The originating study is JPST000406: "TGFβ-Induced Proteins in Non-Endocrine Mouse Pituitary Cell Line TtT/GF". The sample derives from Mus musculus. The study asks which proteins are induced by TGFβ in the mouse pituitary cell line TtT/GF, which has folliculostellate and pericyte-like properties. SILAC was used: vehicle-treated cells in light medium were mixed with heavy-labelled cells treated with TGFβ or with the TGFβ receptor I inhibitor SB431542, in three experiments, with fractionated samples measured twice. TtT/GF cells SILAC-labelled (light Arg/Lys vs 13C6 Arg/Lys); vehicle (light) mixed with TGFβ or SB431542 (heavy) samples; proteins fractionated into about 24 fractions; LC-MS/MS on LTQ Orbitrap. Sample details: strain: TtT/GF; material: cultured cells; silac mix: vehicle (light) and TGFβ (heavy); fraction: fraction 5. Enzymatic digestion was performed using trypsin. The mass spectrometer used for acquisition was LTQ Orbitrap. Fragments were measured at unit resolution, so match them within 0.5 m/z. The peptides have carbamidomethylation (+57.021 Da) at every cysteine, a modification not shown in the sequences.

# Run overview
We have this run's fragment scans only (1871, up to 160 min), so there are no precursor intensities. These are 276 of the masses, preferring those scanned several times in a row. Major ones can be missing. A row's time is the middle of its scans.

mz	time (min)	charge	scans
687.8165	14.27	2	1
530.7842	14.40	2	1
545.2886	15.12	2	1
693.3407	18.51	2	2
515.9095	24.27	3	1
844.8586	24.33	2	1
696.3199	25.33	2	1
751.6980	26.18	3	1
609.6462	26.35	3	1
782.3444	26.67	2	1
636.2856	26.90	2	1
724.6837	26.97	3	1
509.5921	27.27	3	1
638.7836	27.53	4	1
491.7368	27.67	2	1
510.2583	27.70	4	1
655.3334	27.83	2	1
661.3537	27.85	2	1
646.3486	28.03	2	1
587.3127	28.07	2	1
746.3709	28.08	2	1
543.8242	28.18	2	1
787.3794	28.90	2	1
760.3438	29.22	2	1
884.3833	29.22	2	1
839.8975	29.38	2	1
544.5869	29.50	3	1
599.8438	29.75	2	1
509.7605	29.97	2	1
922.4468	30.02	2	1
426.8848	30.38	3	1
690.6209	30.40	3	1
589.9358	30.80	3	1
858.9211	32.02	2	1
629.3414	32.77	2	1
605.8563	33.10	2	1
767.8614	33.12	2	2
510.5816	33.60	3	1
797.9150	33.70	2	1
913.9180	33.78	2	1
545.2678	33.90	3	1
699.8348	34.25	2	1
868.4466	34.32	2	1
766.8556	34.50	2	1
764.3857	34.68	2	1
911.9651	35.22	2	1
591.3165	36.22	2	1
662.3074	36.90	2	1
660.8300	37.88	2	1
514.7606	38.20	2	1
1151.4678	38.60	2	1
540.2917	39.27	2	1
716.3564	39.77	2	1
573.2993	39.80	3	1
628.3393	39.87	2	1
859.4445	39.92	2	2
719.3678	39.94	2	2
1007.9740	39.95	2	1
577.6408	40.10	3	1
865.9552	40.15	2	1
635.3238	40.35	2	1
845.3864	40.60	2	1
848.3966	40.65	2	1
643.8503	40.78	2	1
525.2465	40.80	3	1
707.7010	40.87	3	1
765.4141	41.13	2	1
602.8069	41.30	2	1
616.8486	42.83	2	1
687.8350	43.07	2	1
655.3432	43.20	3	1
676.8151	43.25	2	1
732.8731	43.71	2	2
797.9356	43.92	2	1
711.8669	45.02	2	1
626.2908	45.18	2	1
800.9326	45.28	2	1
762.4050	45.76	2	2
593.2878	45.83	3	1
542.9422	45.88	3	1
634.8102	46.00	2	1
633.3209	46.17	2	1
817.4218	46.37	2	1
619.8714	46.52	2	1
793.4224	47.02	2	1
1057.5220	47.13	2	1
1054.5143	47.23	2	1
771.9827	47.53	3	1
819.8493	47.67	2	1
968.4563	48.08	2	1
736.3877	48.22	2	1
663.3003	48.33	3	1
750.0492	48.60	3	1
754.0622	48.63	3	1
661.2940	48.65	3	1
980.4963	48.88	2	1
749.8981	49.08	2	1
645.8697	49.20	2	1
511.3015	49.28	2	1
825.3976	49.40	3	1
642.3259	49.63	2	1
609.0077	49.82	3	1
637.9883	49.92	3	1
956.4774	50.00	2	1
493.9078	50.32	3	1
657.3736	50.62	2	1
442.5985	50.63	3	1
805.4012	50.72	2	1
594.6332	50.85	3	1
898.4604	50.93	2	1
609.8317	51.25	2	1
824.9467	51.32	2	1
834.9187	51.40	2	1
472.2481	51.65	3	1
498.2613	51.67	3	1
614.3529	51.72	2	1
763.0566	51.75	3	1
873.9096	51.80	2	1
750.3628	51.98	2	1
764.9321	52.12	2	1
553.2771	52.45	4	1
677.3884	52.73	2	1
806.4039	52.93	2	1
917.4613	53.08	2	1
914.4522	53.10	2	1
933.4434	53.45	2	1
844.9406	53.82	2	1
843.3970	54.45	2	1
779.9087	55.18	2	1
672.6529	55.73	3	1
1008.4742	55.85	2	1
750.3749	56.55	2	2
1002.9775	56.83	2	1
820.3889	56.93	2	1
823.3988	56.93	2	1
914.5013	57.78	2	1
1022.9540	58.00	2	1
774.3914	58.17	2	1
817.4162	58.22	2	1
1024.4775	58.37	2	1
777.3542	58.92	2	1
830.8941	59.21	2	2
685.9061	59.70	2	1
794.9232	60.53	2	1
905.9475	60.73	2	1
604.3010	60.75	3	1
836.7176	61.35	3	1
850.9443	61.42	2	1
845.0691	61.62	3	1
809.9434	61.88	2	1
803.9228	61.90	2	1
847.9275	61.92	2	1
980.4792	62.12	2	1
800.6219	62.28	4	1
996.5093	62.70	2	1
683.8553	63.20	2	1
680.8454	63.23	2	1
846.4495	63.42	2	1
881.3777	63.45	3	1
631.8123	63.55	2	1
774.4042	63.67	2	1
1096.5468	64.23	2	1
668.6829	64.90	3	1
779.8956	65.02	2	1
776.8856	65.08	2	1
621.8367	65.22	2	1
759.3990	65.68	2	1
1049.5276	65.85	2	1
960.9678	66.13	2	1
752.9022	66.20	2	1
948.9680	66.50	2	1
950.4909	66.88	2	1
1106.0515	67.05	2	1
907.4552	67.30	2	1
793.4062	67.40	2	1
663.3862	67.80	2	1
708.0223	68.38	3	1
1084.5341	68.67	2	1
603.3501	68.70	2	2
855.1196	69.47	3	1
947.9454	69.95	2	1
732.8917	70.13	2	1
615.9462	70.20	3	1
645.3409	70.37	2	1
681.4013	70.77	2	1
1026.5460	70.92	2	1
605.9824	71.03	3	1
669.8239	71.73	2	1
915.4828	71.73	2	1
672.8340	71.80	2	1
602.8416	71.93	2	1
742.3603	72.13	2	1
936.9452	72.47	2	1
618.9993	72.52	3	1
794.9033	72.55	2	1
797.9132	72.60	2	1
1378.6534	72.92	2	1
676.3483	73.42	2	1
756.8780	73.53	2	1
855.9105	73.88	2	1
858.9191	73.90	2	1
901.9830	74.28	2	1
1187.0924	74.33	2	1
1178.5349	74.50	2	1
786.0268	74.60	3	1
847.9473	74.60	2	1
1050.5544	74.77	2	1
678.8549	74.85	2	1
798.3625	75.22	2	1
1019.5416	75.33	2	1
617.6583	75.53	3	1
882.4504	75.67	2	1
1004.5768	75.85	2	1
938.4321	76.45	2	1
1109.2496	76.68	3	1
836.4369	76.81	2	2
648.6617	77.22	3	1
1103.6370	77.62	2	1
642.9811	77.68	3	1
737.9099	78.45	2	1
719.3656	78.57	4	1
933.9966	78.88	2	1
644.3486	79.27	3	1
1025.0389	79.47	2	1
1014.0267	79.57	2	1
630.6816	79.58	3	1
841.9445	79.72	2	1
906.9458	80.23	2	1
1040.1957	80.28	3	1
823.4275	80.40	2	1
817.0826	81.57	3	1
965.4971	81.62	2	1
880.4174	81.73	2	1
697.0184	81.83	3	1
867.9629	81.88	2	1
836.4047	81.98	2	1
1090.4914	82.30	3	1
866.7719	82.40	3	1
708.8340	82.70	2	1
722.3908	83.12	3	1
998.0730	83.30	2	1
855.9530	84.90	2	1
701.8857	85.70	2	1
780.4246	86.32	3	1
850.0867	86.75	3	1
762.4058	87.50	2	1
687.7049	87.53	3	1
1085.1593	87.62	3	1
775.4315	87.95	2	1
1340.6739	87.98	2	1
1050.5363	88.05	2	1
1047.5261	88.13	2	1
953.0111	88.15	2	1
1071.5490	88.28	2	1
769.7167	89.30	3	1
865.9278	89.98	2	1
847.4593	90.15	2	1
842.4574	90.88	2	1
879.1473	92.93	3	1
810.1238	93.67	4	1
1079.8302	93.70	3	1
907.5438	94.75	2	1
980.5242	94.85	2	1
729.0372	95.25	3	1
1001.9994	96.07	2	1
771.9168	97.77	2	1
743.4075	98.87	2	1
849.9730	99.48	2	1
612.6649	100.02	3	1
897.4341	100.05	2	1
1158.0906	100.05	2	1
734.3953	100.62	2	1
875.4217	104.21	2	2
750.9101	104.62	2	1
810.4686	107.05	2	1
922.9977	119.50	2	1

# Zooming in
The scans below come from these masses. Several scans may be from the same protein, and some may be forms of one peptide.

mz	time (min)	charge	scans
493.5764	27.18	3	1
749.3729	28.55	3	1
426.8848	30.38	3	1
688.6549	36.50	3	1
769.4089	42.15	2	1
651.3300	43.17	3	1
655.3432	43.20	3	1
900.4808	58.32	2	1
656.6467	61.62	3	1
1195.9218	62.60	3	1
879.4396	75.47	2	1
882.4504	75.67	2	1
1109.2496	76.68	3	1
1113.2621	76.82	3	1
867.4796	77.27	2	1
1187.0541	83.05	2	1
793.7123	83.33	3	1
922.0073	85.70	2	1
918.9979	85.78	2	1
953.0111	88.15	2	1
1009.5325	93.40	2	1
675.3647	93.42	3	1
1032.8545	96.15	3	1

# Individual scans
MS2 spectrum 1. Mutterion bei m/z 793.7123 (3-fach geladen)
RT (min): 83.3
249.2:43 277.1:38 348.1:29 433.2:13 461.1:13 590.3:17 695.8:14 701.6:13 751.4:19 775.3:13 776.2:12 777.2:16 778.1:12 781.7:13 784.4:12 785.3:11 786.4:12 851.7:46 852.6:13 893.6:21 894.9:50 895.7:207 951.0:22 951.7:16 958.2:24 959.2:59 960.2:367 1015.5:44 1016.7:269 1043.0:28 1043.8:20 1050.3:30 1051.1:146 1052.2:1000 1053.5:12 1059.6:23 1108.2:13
Ranking:
#1 YLALESMCTLASSEFSHEAVK[+6.0201]: very likely
Assigned peaks: a2 (249.2), b2 (277.1), b3 (348.1), y15(2+) (851.7), y16(2+) or b16(2+) (895.7), y17-18(2+) (951.0), y17(2+) (960.2), y18(2+) (1016.7), y19-18(2+) (1043.0), y19(2+) (1052.2)

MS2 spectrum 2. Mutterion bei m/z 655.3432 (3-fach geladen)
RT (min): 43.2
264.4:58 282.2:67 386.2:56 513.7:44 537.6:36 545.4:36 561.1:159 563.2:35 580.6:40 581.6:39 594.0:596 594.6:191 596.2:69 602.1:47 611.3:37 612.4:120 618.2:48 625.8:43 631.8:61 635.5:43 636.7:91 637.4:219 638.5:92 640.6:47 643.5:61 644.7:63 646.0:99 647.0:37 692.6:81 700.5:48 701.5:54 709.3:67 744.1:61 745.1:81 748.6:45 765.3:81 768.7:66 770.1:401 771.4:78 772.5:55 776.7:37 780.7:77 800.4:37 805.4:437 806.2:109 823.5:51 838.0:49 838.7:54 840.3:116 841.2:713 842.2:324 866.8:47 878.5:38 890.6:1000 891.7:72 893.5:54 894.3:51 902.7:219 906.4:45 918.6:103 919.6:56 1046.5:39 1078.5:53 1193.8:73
Ranking:
#1 ALVAAHELLCDK[+6.0201]PEEEK[+6.0201]: near certain
Assigned peaks: y2-18 (264.4), b6-18 (545.4), y14(3+) (561.1), y9(2+) (580.6), y15(3+) (594.0), y10(2+) (636.7), y5 (637.4), y5 isotope (638.5), b7 or y11-18(2+) (692.6), y11(2+) (701.5), y12(2+) (770.1), y6 (771.4), y13(2+) or b8 (805.4), y14(2+) (841.2), y15(2+) (890.6), b9 (918.6), b9 isotope (919.6), y8 (1046.5), b11 (1193.8)

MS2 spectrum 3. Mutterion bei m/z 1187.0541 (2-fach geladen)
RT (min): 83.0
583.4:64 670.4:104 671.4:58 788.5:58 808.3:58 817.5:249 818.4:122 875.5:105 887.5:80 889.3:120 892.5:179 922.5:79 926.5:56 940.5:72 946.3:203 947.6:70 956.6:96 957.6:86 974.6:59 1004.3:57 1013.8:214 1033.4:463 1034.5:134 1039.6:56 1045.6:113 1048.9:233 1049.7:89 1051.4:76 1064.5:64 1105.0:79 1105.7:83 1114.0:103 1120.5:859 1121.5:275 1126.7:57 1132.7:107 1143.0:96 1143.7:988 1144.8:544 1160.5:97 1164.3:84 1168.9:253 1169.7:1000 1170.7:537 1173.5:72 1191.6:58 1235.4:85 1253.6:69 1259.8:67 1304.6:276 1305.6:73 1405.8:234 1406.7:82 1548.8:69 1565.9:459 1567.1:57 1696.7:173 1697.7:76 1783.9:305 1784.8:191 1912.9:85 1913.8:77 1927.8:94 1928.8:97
Ranking:
#1 YLALESMCTLASSEFSHEAVK: near certain
Assigned peaks: y5 (583.4), y6 (670.4), y6 isotope (671.4), b7 (808.3), y7 (817.5), y7 isotope (818.4), y16(2+) (892.5), a8 (940.5), y8 (946.3), y18(2+) (1013.8), y9 (1033.4), y9 isotope (1034.5), y19(2+) (1048.9), b9-18 (1051.4), b19(2+) (1064.5), y20(2+) (1105.7), b20(2+) (1114.0), y10 (1120.5), y10 isotope (1121.5), y11-18 (1173.5), y11 (1191.6), b11-18 (1235.4), b11 (1253.6), y12 (1304.6), y12 isotope (1305.6), y13 (1405.8), y13 isotope (1406.7), y14-17 (1548.8), y14 (1565.9), y15 (1696.7), y15 isotope (1697.7), y16 (1783.9), y16 isotope (1784.8), y17 (1912.9), y17 isotope (1913.8), b17 (1927.8), b17 isotope (1928.8)

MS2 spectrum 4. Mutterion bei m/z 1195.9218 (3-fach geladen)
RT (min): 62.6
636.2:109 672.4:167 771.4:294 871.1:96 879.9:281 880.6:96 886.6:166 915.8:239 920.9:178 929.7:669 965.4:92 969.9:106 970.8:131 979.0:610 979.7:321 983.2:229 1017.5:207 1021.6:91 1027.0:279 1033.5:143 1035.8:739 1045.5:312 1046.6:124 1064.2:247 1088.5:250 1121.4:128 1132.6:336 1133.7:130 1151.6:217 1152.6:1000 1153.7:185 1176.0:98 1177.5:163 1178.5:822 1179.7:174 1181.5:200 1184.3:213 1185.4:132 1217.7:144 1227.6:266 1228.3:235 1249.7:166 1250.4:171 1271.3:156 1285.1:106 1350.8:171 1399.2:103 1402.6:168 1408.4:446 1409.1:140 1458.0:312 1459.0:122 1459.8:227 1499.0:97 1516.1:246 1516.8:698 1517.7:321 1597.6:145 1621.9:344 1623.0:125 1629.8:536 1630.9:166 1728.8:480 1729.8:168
Ranking:
#1 TER[+6.0201]PVNSAALSPNYDHVVLGGGQEAMDVTTTSTR[+6.0201]: near certain
Assigned peaks: y6 (672.4), y7 (771.4), y8 (886.6), b17(2+) (929.7), b18(2+) (979.0), y19(2+) (983.2), y9 (1017.5), b19(2+) (1035.8), b10 (1045.5), b10 isotope (1046.6), b20(2+) (1064.2), y10 (1088.5), b22(2+) (1121.4), b11 (1132.6), b11 isotope (1133.7), y11 (1217.7), y23(2+) (1227.6), b24(2+) (1249.7), y24(2+) (1271.3), b25(2+) (1285.1), b26(2+) (1350.8), y13 (1402.6), b27(2+) (1408.4), b28(2+) (1458.0), y14 (1459.8), y15 (1516.8), y15 isotope (1517.7), y31(2+) (1597.6), b15 (1621.9), b15 isotope (1623.0), y16 (1629.8), y16 isotope (1630.9), y17 (1728.8), y17 isotope (1729.8)

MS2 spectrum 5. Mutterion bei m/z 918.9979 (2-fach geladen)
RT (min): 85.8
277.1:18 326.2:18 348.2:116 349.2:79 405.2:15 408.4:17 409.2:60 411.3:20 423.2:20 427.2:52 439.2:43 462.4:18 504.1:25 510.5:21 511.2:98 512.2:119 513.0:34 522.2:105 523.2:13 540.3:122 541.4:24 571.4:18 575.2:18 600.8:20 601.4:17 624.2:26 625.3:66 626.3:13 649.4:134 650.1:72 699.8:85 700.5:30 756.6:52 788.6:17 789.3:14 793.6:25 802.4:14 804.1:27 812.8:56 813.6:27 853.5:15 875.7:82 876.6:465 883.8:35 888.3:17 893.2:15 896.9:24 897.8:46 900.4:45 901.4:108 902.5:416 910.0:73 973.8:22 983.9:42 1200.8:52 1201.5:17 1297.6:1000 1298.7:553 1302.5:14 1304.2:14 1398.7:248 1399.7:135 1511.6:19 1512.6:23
Ranking:
#1 VILITPPPLCEAAWEK: near certain
Assigned peaks: b4 (439.2), y8(2+) (504.1), a5 (512.2), b5-18 (522.2), b5-18 isotope (523.2), b5 (540.3), b5 isotope (541.4), y11(2+) (649.4), y12(2+) (699.8), y13(2+) (756.6), y14-18(2+) (804.1), prec-18(2+) (910.0), y10 (1200.8), y11 (1297.6), y11 isotope (1298.7), y12 (1398.7), y12 isotope (1399.7)

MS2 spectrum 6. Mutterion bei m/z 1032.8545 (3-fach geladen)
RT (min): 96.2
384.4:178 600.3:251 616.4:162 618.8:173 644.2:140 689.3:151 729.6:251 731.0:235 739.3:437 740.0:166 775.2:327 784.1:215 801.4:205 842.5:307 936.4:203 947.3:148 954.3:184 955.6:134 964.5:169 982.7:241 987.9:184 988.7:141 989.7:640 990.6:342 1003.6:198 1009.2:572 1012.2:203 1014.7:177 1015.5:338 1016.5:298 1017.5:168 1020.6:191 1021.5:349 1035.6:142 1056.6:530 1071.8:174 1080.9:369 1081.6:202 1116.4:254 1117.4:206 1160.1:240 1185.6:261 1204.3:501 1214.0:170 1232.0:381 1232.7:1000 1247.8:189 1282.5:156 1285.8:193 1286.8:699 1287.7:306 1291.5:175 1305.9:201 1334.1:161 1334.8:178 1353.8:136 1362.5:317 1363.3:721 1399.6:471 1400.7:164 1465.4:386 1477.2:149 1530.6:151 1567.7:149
Ranking:
#1 APGFGGFGSSAVSGGSTAAMITETIIETDK[+6.0201]PK[+6.0201]: near certain
Assigned peaks: y3 (384.4), y5 (600.3), b7-18 (616.4), y11(2+) (644.2), y6 (729.6), b18-18(2+) (739.3), b19(2+) (784.1), y14(2+) (801.4), y7 (842.5), b11 (936.4), y8 (955.6), y19(2+) (987.9), y31(3+) (1009.2), b23-18(2+) (1012.2), b12 (1035.6), y9 (1056.6), b24(2+) (1071.8), y21(2+) (1080.9), y22(2+) (1116.4), y23(2+) (1160.1), y10 (1185.6), y25(2+) (1232.0), y11 (1286.8), y11 isotope (1287.7), y26(2+) (1305.9), y27(2+) (1334.1), y28-18(2+) (1353.8), y28(2+) (1362.5), y12 (1399.6), y12 isotope (1400.7), y13 (1530.6)

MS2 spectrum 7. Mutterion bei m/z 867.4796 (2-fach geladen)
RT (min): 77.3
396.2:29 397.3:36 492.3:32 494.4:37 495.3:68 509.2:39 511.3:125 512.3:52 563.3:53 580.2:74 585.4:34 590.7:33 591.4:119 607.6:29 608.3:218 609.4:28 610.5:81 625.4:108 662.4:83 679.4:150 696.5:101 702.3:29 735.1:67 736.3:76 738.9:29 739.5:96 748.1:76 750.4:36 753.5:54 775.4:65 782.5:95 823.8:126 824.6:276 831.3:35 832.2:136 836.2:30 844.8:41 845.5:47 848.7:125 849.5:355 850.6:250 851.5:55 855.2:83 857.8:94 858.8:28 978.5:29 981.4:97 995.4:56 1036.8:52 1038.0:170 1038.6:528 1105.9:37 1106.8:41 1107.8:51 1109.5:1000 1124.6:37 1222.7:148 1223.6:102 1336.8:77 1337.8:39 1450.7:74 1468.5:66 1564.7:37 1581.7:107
Ranking:
#1 LAVNNIAGIEEVNMIK[+6.0201]: near certain
Assigned peaks: y3 (397.3), b5-17 (495.3), y4 (511.3), b6-17 (608.3), b6-17 isotope (609.4), y5 (610.5), b6 (625.4), b7-17 (679.4), b7 (696.5), b8-17 (736.3), y6 (739.5), b8 (753.5), b9-18 (848.7), b9-17 (849.5), b9-17 isotope (850.6), b10-17 (978.5), y8 (981.4), b10 (995.4), y9 (1038.6), y10 (1109.5), b11 (1124.6), y11 (1222.7), y12 (1336.8), b15-17 (1564.7), b15 (1581.7)

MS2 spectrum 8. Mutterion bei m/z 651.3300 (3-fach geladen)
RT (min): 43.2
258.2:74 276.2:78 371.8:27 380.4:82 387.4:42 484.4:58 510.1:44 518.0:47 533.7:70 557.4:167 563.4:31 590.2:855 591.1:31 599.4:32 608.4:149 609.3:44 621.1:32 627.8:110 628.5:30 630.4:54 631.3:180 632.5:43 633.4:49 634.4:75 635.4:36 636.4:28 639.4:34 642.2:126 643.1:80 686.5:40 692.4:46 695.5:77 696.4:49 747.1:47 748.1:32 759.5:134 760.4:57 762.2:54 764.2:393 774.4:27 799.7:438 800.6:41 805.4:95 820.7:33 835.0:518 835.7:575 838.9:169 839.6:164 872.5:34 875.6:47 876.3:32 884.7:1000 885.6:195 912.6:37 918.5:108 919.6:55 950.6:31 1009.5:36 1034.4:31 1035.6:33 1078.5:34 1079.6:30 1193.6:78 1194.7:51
Against scan 2, this peptide measures about 12.04 Da lighter. Shared peaks include that scan's b9 and b11. Shifted by that mass, divided by the ion's charge: that scan's y6 to 759.5, y8 to 1034.4, y11(2+) to 695.5, y12(2+) to 764.2, y14(2+) to 835.0.
Ranking:
#1 ALVAAHELLCDKPEEEK: near certain
Assigned peaks: y2-18 (258.2), y2 (276.2), y6(2+) (380.4), y14(3+) (557.4), b6 (563.4), y15(3+) (590.2), y16(3+) (627.8), y5 (631.3), y5 isotope (632.5), b7 (692.4), y11(2+) (695.5), y6 (759.5), y6 isotope (760.4), y12(2+) (764.2), b14(2+) (774.4), y13(2+) (799.7), b8 (805.4), y14(2+) (835.0), b15(2+) (838.9), y15(2+) (884.7), b9 (918.5), b9 isotope (919.6), y8 (1034.4), b11 (1193.6), b11 isotope (1194.7)

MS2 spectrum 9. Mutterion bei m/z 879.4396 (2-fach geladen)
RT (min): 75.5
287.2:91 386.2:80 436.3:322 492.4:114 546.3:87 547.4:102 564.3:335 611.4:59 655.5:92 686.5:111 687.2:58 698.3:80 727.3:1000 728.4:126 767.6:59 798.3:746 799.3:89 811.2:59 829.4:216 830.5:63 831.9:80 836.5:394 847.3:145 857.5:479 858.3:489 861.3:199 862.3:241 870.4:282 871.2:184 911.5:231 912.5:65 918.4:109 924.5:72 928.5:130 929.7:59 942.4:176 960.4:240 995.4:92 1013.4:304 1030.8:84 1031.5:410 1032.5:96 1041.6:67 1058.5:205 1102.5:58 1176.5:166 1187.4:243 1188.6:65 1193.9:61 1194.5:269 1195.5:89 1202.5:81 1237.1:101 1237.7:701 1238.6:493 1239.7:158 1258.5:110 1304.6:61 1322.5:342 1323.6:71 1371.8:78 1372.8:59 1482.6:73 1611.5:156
Ranking:
#1 LALTTAEFLAYQCEK: near certain
Assigned peaks: y3 (436.3), y4-18 (546.3), y4 (564.3), y5 (727.3), y5 isotope (728.4), y6 (798.3), y6 isotope (799.3), b8-18 (829.4), b8-18 isotope (830.5), b8 (847.3), prec-18(2+) (870.4), y7 (911.5), y7 isotope (912.5), b9-18 (942.4), b9 (960.4), b10 (1031.5), b10 isotope (1032.5), y8-17 (1041.6), y8 (1058.5), b11-18 (1176.5), y9 (1187.4), y9 isotope (1188.6), b11 (1194.5), b11 isotope (1195.5), y10 (1258.5), b12-18 (1304.6), b12 (1322.5), b12 isotope (1323.6), b13 (1482.6), b14 (1611.5)

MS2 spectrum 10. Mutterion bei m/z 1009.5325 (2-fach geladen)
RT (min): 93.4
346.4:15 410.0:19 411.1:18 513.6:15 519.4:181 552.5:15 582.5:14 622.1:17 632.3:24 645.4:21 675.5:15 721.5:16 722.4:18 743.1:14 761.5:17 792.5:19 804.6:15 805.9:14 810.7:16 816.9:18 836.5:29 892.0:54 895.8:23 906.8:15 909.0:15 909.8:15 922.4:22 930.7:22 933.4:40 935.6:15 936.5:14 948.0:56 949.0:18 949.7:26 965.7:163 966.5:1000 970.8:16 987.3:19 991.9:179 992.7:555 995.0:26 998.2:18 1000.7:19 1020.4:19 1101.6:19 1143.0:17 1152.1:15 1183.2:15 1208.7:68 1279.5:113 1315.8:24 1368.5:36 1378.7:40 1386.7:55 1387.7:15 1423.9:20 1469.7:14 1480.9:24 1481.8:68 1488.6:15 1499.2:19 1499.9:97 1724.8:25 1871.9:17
Ranking:
#1 IIGLDQVAGMSETALPGAFK: near certain
Assigned peaks: y5 (519.4), y6 (632.3), y9 (933.4), y12 (1208.7), y13 (1279.5), b13 (1315.8), y14 (1378.7), b14 (1386.7), b14 isotope (1387.7), b15-18 (1481.8), b15 (1499.9), b18 (1724.8)

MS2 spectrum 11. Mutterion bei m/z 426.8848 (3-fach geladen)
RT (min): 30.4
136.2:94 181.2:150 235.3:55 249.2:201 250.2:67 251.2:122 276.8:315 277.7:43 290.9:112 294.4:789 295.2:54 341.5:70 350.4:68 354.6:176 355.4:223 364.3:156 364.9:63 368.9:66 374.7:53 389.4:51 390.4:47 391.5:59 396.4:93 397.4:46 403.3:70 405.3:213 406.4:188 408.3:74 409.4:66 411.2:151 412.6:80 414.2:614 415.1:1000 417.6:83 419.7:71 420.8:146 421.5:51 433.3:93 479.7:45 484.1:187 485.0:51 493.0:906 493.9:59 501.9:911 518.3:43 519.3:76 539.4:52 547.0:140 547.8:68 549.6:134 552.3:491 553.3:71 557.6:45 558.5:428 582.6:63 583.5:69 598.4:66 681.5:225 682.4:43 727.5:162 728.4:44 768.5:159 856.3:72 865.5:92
Ranking:
#1 YIHPSEEELR[+6.0201]: near certain
Assigned peaks: Imm-Y (136.2), y1 (181.2), a2 (249.2), y4(2+) (276.8), b5-18(2+) (290.9), y2 (294.4), y5(2+) (341.5), b6-18(2+) (355.4), b6(2+) (364.3), b3-18 (396.4), y3-18 (405.3), b3 (414.2), y7(2+) (433.3), y8-18(2+) or b8(2+) (493.0), y8(2+) (501.9), y9-18(2+) or b9(2+) (549.6), y4 (552.3), y4 isotope (553.3), y9(2+) (558.5), b5 (598.4), y5 (681.5), y5 isotope (682.4), b6 (727.5), b6 isotope (728.4), y6 (768.5), b7 (856.3), y7 (865.5)

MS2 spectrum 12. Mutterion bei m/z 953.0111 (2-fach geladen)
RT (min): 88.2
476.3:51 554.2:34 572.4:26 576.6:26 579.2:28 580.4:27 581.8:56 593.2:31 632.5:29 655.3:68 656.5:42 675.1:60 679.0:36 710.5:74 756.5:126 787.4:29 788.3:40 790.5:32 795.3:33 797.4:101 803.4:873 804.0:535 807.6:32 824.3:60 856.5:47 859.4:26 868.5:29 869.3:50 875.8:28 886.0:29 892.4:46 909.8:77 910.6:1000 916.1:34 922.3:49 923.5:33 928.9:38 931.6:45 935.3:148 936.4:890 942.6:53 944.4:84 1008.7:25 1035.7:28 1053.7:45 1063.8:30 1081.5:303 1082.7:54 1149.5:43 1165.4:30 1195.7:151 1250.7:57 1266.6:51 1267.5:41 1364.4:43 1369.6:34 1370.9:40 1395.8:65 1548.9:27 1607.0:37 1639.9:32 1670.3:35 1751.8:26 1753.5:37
Ranking:
#1 WLPLEANPEVTNQFLK[+6.0201]: near certain
Assigned peaks: b6 (710.5), y6 (756.5), y14(2+) (803.4), b7-17 (807.6), prec-18(2+) (944.4), y9 (1081.5), y9 isotope (1082.7), b10 (1149.5), y10 (1195.7), b11 (1250.7), y11 (1266.6), y11 isotope (1267.5), y12 (1395.8), b14 (1639.9)

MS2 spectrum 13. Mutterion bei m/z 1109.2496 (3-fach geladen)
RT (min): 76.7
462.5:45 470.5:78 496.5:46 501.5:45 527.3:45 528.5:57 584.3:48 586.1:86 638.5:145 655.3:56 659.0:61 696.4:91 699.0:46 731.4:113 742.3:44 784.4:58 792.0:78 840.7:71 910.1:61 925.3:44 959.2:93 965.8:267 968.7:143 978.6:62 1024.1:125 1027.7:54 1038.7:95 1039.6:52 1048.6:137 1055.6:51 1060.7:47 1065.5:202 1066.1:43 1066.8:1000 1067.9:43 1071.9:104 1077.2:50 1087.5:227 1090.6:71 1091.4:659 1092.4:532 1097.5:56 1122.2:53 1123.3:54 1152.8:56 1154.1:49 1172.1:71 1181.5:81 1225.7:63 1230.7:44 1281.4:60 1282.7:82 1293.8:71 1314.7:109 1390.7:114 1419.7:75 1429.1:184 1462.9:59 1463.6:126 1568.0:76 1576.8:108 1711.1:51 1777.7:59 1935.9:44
Ranking:
#1 GVNIGGAGSYIYEKPQTEAPQVTGPIEVPVVR: very likely
Assigned peaks: y4 (470.5), y18(2+) (959.2), y9 (965.8), b19(2+) (968.7), y10 (1066.8), y10 isotope (1067.9), y20(2+) (1087.5), y31(3+) (1090.6), b12 (1152.8), b23(2+) (1181.5), y12 (1293.8), b26(2+) (1314.7), y13 (1390.7), b28(2+) (1429.1), y28-18(2+) (1462.9), b31(2+) or y30-18(2+) (1576.8), b19 (1935.9)

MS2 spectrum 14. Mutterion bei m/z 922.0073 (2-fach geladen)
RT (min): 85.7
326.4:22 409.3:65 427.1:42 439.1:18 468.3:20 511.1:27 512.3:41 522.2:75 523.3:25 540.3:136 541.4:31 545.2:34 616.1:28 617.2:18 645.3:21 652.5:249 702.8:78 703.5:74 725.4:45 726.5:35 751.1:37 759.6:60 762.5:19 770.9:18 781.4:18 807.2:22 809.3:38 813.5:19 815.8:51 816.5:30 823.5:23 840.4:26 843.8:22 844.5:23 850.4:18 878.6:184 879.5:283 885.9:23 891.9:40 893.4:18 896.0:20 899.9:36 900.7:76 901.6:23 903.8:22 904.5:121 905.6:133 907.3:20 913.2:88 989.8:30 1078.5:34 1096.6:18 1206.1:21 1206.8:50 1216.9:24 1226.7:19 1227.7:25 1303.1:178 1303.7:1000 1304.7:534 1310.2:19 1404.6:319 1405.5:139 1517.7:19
Compared with scan 5, this peptide measures about 6.02 Da heavier. The peaks in common include that scan's b5. Moved by the same mass, divided by the ion's charge: that scan's y11 to 1303.7, y11(2+) to 652.5, y12 to 1404.6, y12(2+) to 702.8, y13(2+) to 759.6.
Ranking:
#1 VILITPPPLCEAAWEK[+6.0201]: near certain
Assigned peaks: a5 (512.3), b5 (540.3), b5 isotope (541.4), y11(2+) (652.5), y12(2+) (702.8), y13(2+) (759.6), b8-18 (813.5), y14(2+) (815.8), prec-18(2+) (913.2), y11 (1303.7), y12 (1404.6), y12 isotope (1405.5)

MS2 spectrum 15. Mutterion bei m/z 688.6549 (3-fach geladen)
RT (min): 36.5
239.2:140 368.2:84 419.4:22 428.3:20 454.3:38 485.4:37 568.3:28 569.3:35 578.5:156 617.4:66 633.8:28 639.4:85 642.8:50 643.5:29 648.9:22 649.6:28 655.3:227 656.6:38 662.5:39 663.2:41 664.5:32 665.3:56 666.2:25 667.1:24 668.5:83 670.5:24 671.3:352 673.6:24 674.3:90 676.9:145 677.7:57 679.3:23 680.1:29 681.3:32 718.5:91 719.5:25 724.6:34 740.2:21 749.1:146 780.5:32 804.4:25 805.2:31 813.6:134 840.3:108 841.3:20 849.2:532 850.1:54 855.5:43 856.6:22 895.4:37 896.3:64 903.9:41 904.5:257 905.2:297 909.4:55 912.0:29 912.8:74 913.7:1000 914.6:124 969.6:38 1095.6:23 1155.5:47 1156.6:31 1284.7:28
Ranking:
#1 THEAEIVEGENHTYCIR[+6.0201]: near certain
Assigned peaks: b2 (239.2), b3 (368.2), y3 (454.3), y7(2+) (485.4), b5 (568.3), y9(2+) (578.5), y4 (617.4), y10(2+) (642.8), y16(3+) (655.3), b12(2+) (674.3), y5 (718.5), y5 isotope (719.5), b13(2+) (724.6), y12(2+) (749.1), b7 (780.5), y13(2+) (813.6), y14-18(2+) or y14-17(2+) (840.3), y14(2+) (849.2), y6 (855.5), y6 isotope (856.6), y15-18(2+) (904.5), b8 (909.4), y15(2+) (913.7), y7 (969.6), b10 (1095.6), y10 (1284.7)

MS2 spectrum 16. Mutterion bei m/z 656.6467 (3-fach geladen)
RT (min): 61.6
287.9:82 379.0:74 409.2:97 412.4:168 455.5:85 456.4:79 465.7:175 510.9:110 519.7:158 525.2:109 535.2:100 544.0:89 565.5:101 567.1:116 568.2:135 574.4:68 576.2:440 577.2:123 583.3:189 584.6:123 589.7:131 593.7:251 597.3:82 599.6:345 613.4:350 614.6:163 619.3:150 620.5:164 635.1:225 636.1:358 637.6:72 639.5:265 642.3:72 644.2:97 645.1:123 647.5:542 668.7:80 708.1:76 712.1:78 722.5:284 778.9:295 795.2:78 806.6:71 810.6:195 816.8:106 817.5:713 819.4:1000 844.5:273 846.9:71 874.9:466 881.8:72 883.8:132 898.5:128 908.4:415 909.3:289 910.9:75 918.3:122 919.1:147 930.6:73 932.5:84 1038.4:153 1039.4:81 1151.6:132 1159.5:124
Ranking:
#1 MAQPAHASDEIYEIMQK[+6.0201]: near certain
Assigned peaks: y6(2+) (409.2), y3 (412.4), b9(2+) (455.5), b10-18(2+) (510.9), b10(2+) (519.7), y4 (525.2), b11(2+) (576.2), y16(3+) (613.4), b6-17 (619.3), b6 (636.1), b13(2+) (722.5), b14(2+) (778.9), y6 (817.5), y14(2+) (819.4), b15(2+) (844.5), y15(2+) (883.8), b16(2+) (908.4), y16(2+) (919.1), y7 (930.6), b10 (1038.4), b10 isotope (1039.4), b11 (1151.6)

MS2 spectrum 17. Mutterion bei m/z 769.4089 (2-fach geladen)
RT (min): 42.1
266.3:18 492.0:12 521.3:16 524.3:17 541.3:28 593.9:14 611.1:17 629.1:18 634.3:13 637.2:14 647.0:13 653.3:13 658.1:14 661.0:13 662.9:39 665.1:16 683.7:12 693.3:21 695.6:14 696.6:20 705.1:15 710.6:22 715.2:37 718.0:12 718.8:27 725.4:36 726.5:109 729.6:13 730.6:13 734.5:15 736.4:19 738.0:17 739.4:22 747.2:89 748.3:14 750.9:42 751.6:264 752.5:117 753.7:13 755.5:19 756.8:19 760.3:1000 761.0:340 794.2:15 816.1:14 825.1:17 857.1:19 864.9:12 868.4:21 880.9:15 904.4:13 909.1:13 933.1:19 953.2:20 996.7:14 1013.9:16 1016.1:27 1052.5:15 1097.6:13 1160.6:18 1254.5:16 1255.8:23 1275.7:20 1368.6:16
Ranking:
#1 QK[+6.0201]DYETATLSEIK[+6.0201]: very likely
Assigned peaks: b4 (541.3), b12(2+) (693.3), prec-18(2+) (760.3), y8 (868.4), b11-17 (1255.8)

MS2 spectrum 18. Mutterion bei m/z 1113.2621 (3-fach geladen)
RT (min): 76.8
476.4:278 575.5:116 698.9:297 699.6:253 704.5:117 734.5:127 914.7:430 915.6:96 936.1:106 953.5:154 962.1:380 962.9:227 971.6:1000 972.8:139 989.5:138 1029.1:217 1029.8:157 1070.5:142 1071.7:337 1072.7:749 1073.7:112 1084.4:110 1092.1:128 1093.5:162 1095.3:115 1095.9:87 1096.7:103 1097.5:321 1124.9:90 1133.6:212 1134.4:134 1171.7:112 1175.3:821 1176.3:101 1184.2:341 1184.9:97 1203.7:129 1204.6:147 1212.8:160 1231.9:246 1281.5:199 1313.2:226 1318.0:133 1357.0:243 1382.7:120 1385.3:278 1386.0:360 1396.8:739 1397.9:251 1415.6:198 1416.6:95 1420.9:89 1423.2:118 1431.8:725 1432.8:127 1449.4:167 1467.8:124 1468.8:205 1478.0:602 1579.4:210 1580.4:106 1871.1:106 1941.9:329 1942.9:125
Ranking:
#1 GVNIGGAGSYIYEK[+6.0201]PQTEAPQVTGPIEVPVVR[+6.0201]: near certain
Assigned peaks: y4 (476.4), y5 (575.5), y13(2+) (698.9), y6 (704.5), y14(2+) (734.5), y8 (914.7), y8 isotope (915.6), b18(2+) (936.1), y18(2+) (962.1), y9 (971.6), y9 isotope (972.8), b11 (989.5), y19(2+) (1029.1), y10 (1072.7), y10 isotope (1073.7), b21(2+) (1084.4), y20(2+) (1093.5), b22(2+) (1133.6), y11 (1171.7), y21(2+) (1175.3), b23(2+) (1184.2), b24-18(2+) (1203.7), b24(2+) (1212.8), y22(2+) (1231.9), b13 (1281.5), y23(2+) (1313.2), b26(2+) (1318.0), y24(2+) (1357.0), y25(2+) (1385.3), y13 (1396.8), y13 isotope (1397.9), b14 (1415.6), b14 isotope (1416.6), y26(2+) (1420.9), b28(2+) (1431.8), y27(2+) (1449.4), y14 (1467.8), y28-18(2+) (1468.8), y28(2+) (1478.0), b31(2+) (1579.4), b18 (1871.1), b19 (1941.9), b19 isotope (1942.9)

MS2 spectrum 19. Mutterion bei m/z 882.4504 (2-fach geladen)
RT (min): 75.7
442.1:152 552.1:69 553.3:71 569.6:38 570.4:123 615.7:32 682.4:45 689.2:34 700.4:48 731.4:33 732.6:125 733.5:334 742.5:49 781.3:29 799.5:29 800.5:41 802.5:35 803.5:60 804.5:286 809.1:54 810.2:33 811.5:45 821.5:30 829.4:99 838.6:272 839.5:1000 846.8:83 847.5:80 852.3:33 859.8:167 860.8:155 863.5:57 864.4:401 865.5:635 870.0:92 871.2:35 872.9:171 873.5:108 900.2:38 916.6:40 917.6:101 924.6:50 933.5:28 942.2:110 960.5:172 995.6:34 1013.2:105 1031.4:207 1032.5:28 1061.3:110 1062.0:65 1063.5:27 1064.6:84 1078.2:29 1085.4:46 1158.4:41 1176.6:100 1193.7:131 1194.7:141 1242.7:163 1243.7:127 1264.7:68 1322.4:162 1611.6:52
Relative to scan 9, this peptide measures about 6.02 Da heavier. Recurring here: that scan's b8, b9, b10 and b11. Shifted by that mass: that scan's y3 to 442.1, y4 to 570.4, y5 to 733.5, y6 to 804.5, y7 to 917.6.
Ranking:
#1 LALTTAEFLAYQCEK[+6.0201]: near certain
Assigned peaks: y3 (442.1), y4 (570.4), b7-18 (682.4), b7 (700.4), y5 (733.5), y6 (804.5), b8-18 (829.4), b8 (847.5), prec-18(2+) (873.5), y7 (917.6), b9 (960.5), b10 (1031.4), b10 isotope (1032.5), y8 (1064.6), y9-17 or b11-18 (1176.6), y9 (1193.7), b11 (1194.7), y10 (1264.7)

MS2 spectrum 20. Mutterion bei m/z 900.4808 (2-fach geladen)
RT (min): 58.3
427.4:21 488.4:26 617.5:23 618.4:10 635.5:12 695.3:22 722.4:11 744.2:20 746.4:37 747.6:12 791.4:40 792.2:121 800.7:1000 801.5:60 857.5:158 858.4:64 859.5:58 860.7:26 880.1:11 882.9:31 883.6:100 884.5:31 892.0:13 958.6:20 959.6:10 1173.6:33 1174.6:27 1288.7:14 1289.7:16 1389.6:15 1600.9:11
Ranking:
#1 TVPLTDNTVIEEHLGR[+6.0201]: near certain
Assigned peaks: y4 (488.4), y5 (617.5), y5 isotope (618.4), y12(2+) (695.3), y6 (746.4), y6 isotope (747.6), y14-18(2+) (791.4), y14(2+) (800.7), y7 (859.5), y7 isotope (860.7), y10 (1173.6), y10 isotope (1174.6)

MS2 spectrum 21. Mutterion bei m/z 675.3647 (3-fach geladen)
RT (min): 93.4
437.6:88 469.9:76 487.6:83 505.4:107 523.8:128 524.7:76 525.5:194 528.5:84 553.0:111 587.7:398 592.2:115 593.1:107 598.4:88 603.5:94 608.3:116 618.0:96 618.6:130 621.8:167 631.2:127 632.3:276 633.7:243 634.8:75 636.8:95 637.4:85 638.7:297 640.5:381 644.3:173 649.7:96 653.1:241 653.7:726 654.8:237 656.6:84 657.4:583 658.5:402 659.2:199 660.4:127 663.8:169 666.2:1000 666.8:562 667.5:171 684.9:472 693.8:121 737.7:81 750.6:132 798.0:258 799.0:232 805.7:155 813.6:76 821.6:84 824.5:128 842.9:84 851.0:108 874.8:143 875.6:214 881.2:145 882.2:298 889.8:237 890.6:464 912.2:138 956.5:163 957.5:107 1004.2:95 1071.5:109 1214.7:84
Ranking:
#1 IIGLDQVAGMSETALPGAFK[+6.0201]: toss-up
Assigned peaks: y5 (525.5), y6 (638.7), b6 (640.5), b14-18(2+) (684.9), b15(2+) (750.6), y12 or b12 (1214.7)

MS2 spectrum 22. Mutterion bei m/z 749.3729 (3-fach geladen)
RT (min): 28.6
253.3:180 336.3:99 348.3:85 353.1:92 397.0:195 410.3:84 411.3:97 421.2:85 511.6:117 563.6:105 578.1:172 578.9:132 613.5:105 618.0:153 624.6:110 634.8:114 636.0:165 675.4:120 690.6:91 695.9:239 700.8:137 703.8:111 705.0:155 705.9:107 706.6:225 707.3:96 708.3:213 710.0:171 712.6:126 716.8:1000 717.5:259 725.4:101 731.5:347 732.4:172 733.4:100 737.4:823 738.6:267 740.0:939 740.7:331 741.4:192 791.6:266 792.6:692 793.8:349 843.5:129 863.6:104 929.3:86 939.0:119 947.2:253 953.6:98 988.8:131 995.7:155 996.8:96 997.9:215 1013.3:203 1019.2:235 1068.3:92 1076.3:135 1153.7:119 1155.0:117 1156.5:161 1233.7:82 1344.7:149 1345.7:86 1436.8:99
Ranking:
#1 DHTEQTETAPDASAPPSVR[+6.0201]PK[+6.0201]: near certain
Assigned peaks: b2 (253.3), b3-18 (336.3), y7(2+) (397.0), b7(2+) (421.2), y10(2+) or y4 (511.6), b11(2+) (613.5), y14(2+) (703.8), y7 (792.6), y8 (863.6), y18(2+) (947.2), y19(2+) (997.9), y12 (1233.7)

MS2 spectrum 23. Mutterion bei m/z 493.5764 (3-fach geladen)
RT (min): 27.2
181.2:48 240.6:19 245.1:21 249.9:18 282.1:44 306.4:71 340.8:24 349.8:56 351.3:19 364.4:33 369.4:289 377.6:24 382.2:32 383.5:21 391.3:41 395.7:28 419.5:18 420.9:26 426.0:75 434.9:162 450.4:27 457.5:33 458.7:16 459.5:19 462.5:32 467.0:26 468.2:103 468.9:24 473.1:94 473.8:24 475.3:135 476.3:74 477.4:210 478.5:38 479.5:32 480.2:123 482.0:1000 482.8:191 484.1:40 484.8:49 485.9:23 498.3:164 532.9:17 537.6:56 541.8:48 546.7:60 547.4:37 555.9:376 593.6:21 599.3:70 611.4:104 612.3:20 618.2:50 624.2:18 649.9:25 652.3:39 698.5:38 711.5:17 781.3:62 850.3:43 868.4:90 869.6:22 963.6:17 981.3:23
Ranking:
#1 AHQVTDESLESTR[+6.0201]: near certain
Assigned peaks: y2 (282.1), y6(2+) (349.8), y3 (369.4), b7(2+) (391.3), b8(2+) (434.9), y4-18 (480.2), y4 (498.3), b10(2+) (555.9), b11(2+) (599.3), y5 (611.4), y5 isotope (612.3), b12(2+) (649.9), b6 (652.3), y6 (698.5), b7 (781.3), b8 (868.4), b8 isotope (869.6)

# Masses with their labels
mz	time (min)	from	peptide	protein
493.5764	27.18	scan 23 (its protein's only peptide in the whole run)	AHQVTDESLESTR[+6.0201]	Snap23 (rests on one peptide)
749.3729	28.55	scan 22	DHTEQTETAPDASAPPSVR[+6.0201]PK[+6.0201]	Ube2o
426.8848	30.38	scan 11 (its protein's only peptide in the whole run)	YIHPSEEELR[+6.0201]	Tmem161a (rests on one peptide)
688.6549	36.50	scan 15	THEAEIVEGENHTYCIR[+6.0201]	Flna
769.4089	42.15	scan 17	QK[+6.0201]DYETATLSEIK[+6.0201]	Actn1
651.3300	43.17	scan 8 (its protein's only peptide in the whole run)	ALVAAHELLCDKPEEEK	Cebpz (rests on one peptide)
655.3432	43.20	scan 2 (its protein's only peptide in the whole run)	ALVAAHELLCDK[+6.0201]PEEEK[+6.0201]	Cebpz (rests on one peptide)
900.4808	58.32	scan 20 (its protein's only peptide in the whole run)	TVPLTDNTVIEEHLGR[+6.0201]	Rpl7l1 (rests on one peptide)
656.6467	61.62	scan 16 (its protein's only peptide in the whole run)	MAQPAHASDEIYEIMQK[+6.0201]	Pdgfrb (rests on one peptide)
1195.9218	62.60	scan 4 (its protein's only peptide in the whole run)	TER[+6.0201]PVNSAALSPNYDHVVLGGGQEAMDVTTTSTR[+6.0201]	Eif3i (rests on one peptide)
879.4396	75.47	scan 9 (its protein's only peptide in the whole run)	LALTTAEFLAYQCEK	Atp6v1b2 (or a close relative) (rests on one peptide)
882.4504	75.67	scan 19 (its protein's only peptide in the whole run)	LALTTAEFLAYQCEK[+6.0201]	Atp6v1b2 (or a close relative) (rests on one peptide)
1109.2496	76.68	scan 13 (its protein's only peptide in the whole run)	GVNIGGAGSYIYEKPQTEAPQVTGPIEVPVVR	Crip2 (rests on one peptide)
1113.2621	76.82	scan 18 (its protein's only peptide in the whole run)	GVNIGGAGSYIYEK[+6.0201]PQTEAPQVTGPIEVPVVR[+6.0201]	Crip2 (rests on one peptide)
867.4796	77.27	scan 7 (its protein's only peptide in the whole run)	LAVNNIAGIEEVNMIK[+6.0201]	Btf3l4 (rests on one peptide)
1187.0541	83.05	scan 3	YLALESMCTLASSEFSHEAVK	Ap2a2 (or a close relative)
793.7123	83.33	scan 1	YLALESMCTLASSEFSHEAVK[+6.0201]	Ap2a2 (or a close relative)
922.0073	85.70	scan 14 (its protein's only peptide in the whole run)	VILITPPPLCEAAWEK[+6.0201]	Iah1 (rests on one peptide)
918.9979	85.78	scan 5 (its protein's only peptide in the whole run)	VILITPPPLCEAAWEK	Iah1 (rests on one peptide)
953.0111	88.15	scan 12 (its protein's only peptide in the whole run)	WLPLEANPEVTNQFLK[+6.0201]	Uchl3 (or a close relative) (rests on one peptide)
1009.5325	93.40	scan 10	IIGLDQVAGMSETALPGAFK	Myh9
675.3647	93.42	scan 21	IIGLDQVAGMSETALPGAFK[+6.0201] (only a guess)	Myh9, if the peptide is right
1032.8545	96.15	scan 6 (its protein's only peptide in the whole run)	APGFGGFGSSAVSGGSTAAMITETIIETDK[+6.0201]PK[+6.0201]	Arcn1 (rests on one peptide)